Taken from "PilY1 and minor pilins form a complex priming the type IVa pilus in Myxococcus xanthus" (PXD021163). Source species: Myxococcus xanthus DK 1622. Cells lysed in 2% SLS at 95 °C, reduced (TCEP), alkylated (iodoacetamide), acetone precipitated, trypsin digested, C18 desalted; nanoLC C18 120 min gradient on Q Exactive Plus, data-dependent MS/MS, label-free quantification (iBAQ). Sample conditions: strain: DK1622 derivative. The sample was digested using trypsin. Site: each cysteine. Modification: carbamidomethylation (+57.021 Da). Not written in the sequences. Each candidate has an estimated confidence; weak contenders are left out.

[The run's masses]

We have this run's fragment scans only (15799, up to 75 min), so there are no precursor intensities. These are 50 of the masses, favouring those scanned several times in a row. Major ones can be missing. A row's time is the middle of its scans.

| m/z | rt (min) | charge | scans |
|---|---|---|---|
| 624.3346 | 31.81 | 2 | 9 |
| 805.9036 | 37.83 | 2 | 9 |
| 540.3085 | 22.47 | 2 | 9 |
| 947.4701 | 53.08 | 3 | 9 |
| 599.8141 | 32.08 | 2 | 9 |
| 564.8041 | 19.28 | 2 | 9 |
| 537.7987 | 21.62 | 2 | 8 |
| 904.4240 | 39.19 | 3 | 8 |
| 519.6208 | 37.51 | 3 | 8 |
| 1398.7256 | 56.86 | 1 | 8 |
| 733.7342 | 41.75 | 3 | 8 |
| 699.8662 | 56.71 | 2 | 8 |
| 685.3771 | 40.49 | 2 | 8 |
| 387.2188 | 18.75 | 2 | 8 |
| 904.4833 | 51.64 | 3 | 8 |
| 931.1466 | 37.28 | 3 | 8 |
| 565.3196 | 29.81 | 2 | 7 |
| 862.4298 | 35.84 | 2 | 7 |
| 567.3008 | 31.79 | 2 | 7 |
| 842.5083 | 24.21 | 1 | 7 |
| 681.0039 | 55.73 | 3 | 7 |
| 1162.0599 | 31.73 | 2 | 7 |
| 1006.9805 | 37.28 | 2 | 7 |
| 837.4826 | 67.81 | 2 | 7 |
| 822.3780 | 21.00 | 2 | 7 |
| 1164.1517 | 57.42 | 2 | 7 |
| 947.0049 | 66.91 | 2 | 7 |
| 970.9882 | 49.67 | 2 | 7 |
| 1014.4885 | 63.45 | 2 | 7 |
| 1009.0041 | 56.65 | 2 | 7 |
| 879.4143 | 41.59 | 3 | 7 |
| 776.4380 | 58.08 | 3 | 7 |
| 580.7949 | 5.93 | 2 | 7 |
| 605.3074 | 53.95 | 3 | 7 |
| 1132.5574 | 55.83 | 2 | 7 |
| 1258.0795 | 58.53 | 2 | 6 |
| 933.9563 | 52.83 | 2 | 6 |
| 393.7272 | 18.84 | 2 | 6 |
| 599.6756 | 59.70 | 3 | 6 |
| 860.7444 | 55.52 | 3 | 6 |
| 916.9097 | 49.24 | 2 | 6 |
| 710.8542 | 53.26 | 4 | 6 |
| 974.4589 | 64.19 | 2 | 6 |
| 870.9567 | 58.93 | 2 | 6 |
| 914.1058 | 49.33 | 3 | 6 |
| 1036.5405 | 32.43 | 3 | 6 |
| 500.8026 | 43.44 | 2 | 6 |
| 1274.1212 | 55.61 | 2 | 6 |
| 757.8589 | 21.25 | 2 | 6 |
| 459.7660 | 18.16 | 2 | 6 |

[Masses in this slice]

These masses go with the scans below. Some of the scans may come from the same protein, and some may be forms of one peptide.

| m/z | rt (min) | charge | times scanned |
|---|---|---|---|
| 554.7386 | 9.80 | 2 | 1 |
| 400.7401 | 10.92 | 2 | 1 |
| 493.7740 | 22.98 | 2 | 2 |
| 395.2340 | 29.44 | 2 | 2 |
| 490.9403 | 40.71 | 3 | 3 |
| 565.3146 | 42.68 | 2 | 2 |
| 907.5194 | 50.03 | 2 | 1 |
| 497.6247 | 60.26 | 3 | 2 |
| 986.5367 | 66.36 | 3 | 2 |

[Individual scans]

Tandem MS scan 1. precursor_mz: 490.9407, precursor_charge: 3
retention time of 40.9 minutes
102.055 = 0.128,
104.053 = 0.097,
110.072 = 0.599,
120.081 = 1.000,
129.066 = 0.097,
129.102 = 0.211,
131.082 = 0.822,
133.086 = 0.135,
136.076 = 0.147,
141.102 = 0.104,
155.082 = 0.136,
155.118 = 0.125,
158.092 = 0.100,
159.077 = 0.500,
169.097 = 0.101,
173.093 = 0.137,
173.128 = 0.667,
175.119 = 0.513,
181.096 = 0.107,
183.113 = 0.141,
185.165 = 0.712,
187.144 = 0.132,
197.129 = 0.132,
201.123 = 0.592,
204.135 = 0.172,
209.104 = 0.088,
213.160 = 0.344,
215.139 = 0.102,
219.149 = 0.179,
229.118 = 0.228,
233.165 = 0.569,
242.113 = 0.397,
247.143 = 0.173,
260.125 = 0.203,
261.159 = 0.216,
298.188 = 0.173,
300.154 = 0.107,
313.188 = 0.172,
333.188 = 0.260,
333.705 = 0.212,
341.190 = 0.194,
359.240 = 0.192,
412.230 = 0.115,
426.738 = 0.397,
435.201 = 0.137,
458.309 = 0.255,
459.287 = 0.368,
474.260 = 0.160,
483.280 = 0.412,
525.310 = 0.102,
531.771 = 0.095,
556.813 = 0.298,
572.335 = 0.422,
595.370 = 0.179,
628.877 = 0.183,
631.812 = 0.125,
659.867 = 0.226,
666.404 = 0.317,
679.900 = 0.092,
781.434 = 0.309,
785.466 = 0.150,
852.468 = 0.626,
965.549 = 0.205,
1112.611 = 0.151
Sequences that fit:
1. SATVFLADAHVAIR, 99%
From: TonB-dependent receptor (MXAN_7331, Q1CVX9)
Labelled peaks: 110.072 is imm(H), 120.081 is imm(F), 131.082 is a2, 155.082 is internal AT-H2O, 158.092 is y1-NH3, 159.077 is b2, 173.093 is internal AT, 173.128 is internal TV-CO, 175.119 is y1, 183.113 is internal TV-H2O, 201.123 is internal TV, 209.104 is internal AH, 219.149 is internal VF-CO, 233.165 is internal FL-CO, 242.113 is b3-H2O, 247.143 is internal VF, 260.125 is b3, 261.159 is internal FL, 298.188 is y5++, 300.154 is internal LAD, 333.705 is y6++, 359.240 is y3, 426.738 is y8++, 458.309 is y4, 483.280 is y9++, 556.813 is y10++, 595.370 is y5, 666.404 is y6, 781.434 is y7, 852.468 is y8, 965.549 is y9

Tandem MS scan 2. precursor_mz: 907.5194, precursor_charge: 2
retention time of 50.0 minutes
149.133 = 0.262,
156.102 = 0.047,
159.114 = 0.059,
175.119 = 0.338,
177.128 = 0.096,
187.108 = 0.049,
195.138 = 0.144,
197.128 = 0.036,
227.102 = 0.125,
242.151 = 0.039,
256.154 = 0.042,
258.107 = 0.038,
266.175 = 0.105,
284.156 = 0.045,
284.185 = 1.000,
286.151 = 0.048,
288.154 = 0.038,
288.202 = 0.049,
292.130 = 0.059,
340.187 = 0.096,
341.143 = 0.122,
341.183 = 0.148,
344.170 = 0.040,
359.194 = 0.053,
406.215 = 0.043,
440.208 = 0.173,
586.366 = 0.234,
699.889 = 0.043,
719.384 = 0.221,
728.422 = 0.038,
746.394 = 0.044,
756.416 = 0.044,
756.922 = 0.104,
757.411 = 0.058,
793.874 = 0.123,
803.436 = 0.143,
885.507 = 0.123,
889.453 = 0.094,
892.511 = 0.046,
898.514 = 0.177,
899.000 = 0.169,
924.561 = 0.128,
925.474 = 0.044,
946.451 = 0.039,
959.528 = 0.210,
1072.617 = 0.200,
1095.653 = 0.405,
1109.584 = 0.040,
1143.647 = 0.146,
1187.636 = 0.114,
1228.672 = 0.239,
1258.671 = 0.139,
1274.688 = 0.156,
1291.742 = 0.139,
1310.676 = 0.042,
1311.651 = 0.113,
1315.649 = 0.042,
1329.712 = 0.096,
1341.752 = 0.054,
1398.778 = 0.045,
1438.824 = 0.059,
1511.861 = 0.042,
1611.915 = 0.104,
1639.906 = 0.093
Sequences that fit:
1. SVTAFGRPVALELGLGAR, 99%
From: TonB-dependent receptor (MXAN_7331, Q1CVX9)
Labelled peaks: 159.114 is a2, 175.119 is y1, 187.108 is b2, 242.151 is internal LGA, 286.151 is y3-NH3, 288.154 is b3, 341.183 is b4-H2O, 359.194 is b4, 586.366 is y6, 699.889 is b14++, 719.384 is b7, 728.422 is y14++, 898.514 is prec-H2O++, 899.000 is prec-NH3++, 1095.653 is y11, 1228.672 is b12, 1291.742 is y13-NH3, 1341.752 is b13, 1398.778 is b14, 1438.824 is y14-NH3, 1511.861 is b15, 1611.915 is a17, 1639.906 is b17

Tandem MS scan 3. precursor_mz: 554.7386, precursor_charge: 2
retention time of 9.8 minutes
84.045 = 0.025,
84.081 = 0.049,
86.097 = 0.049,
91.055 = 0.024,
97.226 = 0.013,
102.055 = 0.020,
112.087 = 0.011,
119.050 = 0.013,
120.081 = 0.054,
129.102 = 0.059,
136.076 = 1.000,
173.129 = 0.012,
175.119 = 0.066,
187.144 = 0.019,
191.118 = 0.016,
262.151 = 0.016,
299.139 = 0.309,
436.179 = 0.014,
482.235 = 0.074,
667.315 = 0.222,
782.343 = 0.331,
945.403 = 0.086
Sequences that fit:
1. YYDGQGYSR, 99%
From: TonB-dependent receptor (MXAN_7331, Q1CVX9)
Labelled peaks: 84.045 is imm(Q-NH3), 112.087 is imm(R-NH3), 136.076 is imm(Y), 175.119 is y1, 262.151 is y2, 299.139 is a2, 436.179 is internal QGYS, 482.235 is y4, 667.315 is y6, 782.343 is y7, 945.403 is y8

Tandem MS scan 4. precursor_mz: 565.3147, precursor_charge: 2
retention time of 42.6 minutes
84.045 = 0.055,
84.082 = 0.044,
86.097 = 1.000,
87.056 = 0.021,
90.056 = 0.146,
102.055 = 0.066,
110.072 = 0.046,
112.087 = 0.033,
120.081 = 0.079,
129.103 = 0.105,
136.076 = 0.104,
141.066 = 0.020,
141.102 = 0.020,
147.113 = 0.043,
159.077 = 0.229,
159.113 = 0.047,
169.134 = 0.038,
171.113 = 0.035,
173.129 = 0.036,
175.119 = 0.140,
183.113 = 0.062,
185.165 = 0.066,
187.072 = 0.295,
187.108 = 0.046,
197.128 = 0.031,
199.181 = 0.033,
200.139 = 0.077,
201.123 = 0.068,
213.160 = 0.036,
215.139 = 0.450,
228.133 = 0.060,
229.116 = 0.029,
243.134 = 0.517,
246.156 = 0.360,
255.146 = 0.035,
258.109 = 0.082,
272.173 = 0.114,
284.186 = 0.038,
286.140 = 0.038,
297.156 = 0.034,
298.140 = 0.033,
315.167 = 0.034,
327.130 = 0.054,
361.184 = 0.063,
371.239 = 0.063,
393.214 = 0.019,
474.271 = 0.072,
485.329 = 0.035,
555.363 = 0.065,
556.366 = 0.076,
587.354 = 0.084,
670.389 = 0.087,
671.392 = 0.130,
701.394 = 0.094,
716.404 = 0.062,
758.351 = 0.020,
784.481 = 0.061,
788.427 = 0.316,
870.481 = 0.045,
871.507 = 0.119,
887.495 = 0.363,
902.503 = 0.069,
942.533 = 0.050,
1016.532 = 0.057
Sequences that fit:
1. LEVSNLLDAR, 99%
From: TonB-dependent receptor (MXAN_7331, Q1CVX9)
Labelled peaks: 84.045 is imm(E-H2O), 86.097 is imm(L/I), 87.056 is imm(N), 102.055 is imm(E), 112.087 is imm(R-NH3), 159.077 is internal DA-CO, 159.113 is internal VS-CO, 175.119 is y1, 187.072 is internal DA, 187.108 is internal VS, 200.139 is internal NL-CO, 201.123 is internal EV-CO, 215.139 is a2, 228.133 is internal NL, 229.116 is internal EV, 243.134 is b2, 246.156 is y2, 297.156 is internal SNL-H2O, 315.167 is internal SNL, 361.184 is y3, 474.271 is y4, 587.354 is y5, 701.394 is y6, 788.427 is y7, 887.495 is y8, 1016.532 is y9

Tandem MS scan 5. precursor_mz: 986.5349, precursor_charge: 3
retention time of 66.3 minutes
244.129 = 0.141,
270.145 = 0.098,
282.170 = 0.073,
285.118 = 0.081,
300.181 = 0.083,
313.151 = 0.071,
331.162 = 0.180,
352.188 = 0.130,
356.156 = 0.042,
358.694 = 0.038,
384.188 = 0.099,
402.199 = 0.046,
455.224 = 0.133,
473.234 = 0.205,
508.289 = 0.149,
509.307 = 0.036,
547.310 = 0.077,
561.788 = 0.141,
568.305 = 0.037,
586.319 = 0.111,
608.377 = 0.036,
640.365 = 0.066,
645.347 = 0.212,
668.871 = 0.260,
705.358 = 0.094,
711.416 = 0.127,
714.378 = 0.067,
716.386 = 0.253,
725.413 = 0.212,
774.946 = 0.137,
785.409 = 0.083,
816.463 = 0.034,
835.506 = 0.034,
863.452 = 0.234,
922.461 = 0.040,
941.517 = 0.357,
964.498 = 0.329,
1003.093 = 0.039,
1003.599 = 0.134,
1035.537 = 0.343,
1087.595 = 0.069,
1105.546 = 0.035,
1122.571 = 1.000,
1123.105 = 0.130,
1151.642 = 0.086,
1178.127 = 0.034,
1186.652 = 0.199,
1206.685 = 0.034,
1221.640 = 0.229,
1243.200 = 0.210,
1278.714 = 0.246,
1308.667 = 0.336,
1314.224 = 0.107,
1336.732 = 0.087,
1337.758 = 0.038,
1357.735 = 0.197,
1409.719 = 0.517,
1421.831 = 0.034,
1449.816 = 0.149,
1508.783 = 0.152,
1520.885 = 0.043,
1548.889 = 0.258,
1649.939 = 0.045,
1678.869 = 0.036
Sequences that fit:
1. SGVSAALQARPLQGLVTSVSATFAHAYVR, 99%
From: TonB-dependent receptor (MXAN_7331, Q1CVX9)
Labelled peaks: 244.129 is b3, 313.151 is b4-H2O, 331.162 is b4, 358.694 is y6++, 384.188 is b5-H2O, 402.199 is b5, 455.224 is b6-H2O, 473.234 is b6, 508.289 is y4, 509.307 is internal PLQGL, 561.788 is y10++, 568.305 is b7-H2O, 586.319 is b7, 608.377 is internal PLQGLV, 640.365 is b13++, 645.347 is y5, 668.871 is b14++, 705.358 is y13++, 714.378 is b8, 716.386 is y6, 725.413 is b15++, 774.946 is b16++, 785.409 is b9, 816.463 is b17-H2O++, 863.452 is y7, 941.517 is b10, 964.498 is y8, 1035.537 is y9, 1105.546 is y10-NH3, 1122.571 is y10, 1151.642 is b12, 1178.127 is y22-NH3++, 1186.652 is y22++, 1221.640 is y11, 1243.200 is y23++, 1278.714 is y24++, 1308.667 is y12, 1314.224 is y25++, 1336.732 is b14, 1357.735 is y26++, 1409.719 is y13, 1421.831 is a15, 1449.816 is b15, 1508.783 is y14, 1520.885 is a16, 1548.889 is b16, 1649.939 is b17

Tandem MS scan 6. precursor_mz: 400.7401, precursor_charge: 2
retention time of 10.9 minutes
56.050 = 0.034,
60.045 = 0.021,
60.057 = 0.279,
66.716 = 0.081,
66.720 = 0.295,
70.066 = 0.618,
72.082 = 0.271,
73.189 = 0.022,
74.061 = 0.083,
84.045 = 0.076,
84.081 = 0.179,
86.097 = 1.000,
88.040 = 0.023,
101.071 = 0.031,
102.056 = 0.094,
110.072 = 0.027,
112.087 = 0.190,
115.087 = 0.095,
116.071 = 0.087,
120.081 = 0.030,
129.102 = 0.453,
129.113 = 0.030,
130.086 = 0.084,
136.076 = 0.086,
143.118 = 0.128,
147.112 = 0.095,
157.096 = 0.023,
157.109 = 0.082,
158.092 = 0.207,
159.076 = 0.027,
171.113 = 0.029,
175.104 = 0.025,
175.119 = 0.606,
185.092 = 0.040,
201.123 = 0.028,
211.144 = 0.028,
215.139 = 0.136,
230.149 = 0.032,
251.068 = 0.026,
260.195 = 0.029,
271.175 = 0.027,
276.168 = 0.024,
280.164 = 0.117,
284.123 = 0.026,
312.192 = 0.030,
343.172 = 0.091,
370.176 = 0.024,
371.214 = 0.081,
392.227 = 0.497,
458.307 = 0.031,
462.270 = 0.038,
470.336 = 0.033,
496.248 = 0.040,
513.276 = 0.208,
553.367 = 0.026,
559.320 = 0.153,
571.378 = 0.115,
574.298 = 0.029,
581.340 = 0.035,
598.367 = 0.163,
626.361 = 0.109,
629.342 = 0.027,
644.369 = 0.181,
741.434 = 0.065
Sequences that fit:
1. RGELGLR, 85%
From: TonB-dependent receptor (MXAN_7331, Q1CVX9)
Labelled peaks: 84.045 is imm(E-H2O), 86.097 is imm(L/I), 102.056 is imm(E), 112.087 is imm(R-NH3), 129.113 is a1, 157.109 is y1-H2O, 158.092 is y1-NH3, 175.119 is y1, 271.175 is y2-NH3, 343.172 is b3, 392.227 is prec-NH3++, 458.307 is y4, 496.248 is b5-NH3, 513.276 is b5, 598.367 is a6, 626.361 is b6, 644.369 is y6

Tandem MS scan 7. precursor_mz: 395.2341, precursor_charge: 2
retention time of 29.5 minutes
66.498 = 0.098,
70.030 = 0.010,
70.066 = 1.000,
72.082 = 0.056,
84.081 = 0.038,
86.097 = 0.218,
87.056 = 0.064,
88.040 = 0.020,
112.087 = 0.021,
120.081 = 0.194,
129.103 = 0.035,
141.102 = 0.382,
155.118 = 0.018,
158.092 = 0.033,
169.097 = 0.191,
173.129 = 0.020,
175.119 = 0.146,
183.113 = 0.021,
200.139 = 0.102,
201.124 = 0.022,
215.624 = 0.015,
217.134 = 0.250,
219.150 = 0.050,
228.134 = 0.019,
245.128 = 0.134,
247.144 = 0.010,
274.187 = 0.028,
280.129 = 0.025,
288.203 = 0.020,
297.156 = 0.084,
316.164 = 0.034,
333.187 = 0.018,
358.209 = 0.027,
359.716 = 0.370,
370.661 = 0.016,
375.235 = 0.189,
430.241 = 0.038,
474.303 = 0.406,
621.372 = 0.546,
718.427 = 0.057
Sequences that fit:
1. APFVSIR, 99%
From: TonB-dependent receptor (MXAN_7331, Q1CVX9)
Labelled peaks: 70.066 is imm(P), 72.082 is imm(V), 86.097 is imm(L/I), 112.087 is imm(R-NH3), 120.081 is imm(F), 141.102 is a2, 158.092 is y1-NH3, 169.097 is b2, 173.129 is internal SI-CO, 175.119 is y1, 183.113 is internal SI-H2O, 201.124 is internal SI, 217.134 is internal PF-CO, 219.150 is internal FV-CO, 245.128 is internal PF, 247.144 is internal FV, 288.203 is y2, 316.164 is b3, 358.209 is y3-NH3, 359.716 is y6++, 375.235 is y3, 474.303 is y4, 621.372 is y5, 718.427 is y6

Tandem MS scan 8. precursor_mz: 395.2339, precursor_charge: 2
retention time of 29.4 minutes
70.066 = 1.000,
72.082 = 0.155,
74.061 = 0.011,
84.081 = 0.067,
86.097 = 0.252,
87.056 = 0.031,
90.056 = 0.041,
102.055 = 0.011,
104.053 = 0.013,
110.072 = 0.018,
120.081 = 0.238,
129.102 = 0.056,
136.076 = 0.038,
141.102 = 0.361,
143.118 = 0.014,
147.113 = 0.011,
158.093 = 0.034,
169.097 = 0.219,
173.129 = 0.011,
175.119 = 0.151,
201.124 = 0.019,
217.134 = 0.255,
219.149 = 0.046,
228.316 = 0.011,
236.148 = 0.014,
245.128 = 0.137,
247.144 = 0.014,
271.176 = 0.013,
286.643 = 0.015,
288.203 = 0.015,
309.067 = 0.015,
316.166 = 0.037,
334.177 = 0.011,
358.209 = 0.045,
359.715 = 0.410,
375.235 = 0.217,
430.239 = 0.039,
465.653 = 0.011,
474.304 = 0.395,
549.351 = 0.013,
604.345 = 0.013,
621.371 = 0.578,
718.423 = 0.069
The same precursor as scan 7 and at about the same time. The peaks in common include that scan's b3, y1, y2, y3, y4, y5, y6 and y6++.
Sequences that fit:
1. APFVSIR, 99%
From: TonB-dependent receptor (MXAN_7331, Q1CVX9)
Labelled peaks: 70.066 is imm(P), 72.082 is imm(V), 86.097 is imm(L/I), 120.081 is imm(F), 141.102 is a2, 158.093 is y1-NH3, 169.097 is b2, 173.129 is internal SI-CO, 175.119 is y1, 201.124 is internal SI, 217.134 is internal PF-CO, 219.149 is internal FV-CO, 245.128 is internal PF, 247.144 is internal FV, 271.176 is y2-NH3, 288.203 is y2, 316.166 is b3, 334.177 is internal FVS, 358.209 is y3-NH3, 359.715 is y6++, 375.235 is y3, 474.304 is y4, 604.345 is y5-NH3, 621.371 is y5, 718.423 is y6

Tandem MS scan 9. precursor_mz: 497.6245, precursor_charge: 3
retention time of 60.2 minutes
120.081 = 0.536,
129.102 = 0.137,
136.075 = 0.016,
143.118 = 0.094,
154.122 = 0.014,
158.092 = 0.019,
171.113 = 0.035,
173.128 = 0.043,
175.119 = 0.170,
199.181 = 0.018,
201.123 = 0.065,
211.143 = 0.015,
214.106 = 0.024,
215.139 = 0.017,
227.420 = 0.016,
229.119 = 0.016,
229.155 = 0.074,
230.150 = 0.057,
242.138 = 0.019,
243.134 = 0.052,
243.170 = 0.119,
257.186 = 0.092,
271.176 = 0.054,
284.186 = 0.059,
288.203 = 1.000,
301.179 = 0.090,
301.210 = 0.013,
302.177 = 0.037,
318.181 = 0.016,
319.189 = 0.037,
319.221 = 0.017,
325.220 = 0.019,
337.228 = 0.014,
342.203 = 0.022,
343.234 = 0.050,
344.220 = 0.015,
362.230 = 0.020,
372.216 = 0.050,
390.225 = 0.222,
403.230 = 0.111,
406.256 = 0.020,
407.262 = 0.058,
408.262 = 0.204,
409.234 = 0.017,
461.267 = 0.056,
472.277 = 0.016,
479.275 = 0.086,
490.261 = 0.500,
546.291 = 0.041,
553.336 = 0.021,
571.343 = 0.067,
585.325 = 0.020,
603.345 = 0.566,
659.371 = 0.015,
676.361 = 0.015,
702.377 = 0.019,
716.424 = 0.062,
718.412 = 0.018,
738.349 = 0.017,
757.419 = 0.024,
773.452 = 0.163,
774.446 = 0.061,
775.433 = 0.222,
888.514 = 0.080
Sequences that fit:
1. TKLEVFGILSDLR, 99%
From: TonB-dependent receptor (MXAN_7331, Q1CVX9)
Labelled peaks: 120.081 is imm(F), 143.118 is internal GI-CO, 158.092 is y1-NH3, 171.113 is internal GI, 173.128 is internal LS-CO, 175.119 is y1, 201.123 is internal LS, 215.139 is internal LE-CO, 229.119 is internal EV, 230.150 is b2, 243.134 is internal LE, 271.176 is y2-NH3, 288.203 is y2, 302.177 is y5++, 318.181 is internal FGI, 325.220 is b3-H2O, 342.203 is internal LEV, 343.234 is b3, 403.230 is y3, 472.277 is b4, 490.261 is y4, 553.336 is b5-H2O, 571.343 is b5, 603.345 is y5, 716.424 is y6, 718.412 is b6, 757.419 is b7-H2O, 773.452 is y7, 775.433 is b7, 888.514 is b8

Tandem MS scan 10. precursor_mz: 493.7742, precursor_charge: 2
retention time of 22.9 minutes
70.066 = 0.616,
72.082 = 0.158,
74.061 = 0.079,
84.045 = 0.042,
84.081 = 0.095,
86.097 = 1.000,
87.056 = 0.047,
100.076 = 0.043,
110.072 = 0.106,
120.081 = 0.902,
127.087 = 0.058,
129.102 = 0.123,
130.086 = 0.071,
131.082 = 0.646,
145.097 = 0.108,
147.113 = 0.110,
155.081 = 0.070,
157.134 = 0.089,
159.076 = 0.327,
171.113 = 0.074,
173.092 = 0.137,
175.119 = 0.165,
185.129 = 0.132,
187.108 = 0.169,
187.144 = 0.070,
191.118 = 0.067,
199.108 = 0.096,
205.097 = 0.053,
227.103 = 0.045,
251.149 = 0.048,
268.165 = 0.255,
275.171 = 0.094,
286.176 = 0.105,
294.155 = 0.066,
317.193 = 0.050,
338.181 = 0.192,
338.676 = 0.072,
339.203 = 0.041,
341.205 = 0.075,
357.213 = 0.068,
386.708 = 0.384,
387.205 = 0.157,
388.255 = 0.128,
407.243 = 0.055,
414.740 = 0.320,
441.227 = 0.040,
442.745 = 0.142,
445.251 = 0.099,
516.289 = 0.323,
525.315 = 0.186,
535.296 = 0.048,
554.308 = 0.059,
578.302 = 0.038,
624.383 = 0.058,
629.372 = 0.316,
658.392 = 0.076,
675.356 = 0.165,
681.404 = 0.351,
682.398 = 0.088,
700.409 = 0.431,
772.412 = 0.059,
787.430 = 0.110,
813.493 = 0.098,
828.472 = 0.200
Sequences that fit:
1. SAFGVHLGAK, 99%
From: TonB-dependent receptor (MXAN_7331, Q1CVX9)
Labelled peaks: 72.082 is imm(V), 84.081 is imm(K-NH3), 86.097 is imm(L/I), 110.072 is imm(H), 120.081 is imm(F), 129.102 is y1-H2O, 130.086 is y1-NH3, 131.082 is a2, 147.113 is y1, 159.076 is b2, 171.113 is internal LG, 205.097 is internal FG, 251.149 is internal HL, 275.171 is y3, 294.155 is internal GVH, 341.205 is y7++, 388.255 is y4, 407.243 is internal GVHL, 414.740 is y8++, 441.227 is internal FGVH, 525.315 is y5, 624.383 is y6, 681.404 is y7, 828.472 is y8
Probable second peptide in the scan: ATIALAQAAR, 2+, precursor 493.29. Ions: 173.092 is b2, 175.119 is y1, 286.176 is b3, 317.193 is y3, 357.213 is b4, 445.251 is y4, 516.289 is y5, 629.372 is y6, 700.409 is y7, 813.493 is y8

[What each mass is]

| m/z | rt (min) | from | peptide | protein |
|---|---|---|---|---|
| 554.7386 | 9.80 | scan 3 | YYDGQGYSR | TonB-dependent receptor (Q1CVX9) |
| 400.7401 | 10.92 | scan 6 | RGELGLR | TonB-dependent receptor (Q1CVX9) |
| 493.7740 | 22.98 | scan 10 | SAFGVHLGAK | TonB-dependent receptor (Q1CVX9) |
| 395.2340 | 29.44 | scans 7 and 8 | APFVSIR | TonB-dependent receptor (Q1CVX9) |
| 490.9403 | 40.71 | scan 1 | SATVFLADAHVAIR | TonB-dependent receptor (Q1CVX9) |
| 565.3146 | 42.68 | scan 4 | LEVSNLLDAR | TonB-dependent receptor (Q1CVX9) |
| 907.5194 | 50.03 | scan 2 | SVTAFGRPVALELGLGAR | TonB-dependent receptor (Q1CVX9) |
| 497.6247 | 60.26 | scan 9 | TKLEVFGILSDLR | TonB-dependent receptor (Q1CVX9) |
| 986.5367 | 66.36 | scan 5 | SGVSAALQARPLQGLVTSVSATFAHAYVR | TonB-dependent receptor (Q1CVX9) |

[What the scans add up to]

- Scans 1, 2, 3, 4, 5, 6, 7, 8, 9 and 10: 9 peptides of TonB-dependent receptor (MXAN_7331, Q1CVX9). These scans cover residues 406-418, 453-470, 541-559, 597-603, 649-677 and 731-761 of its 803 residues.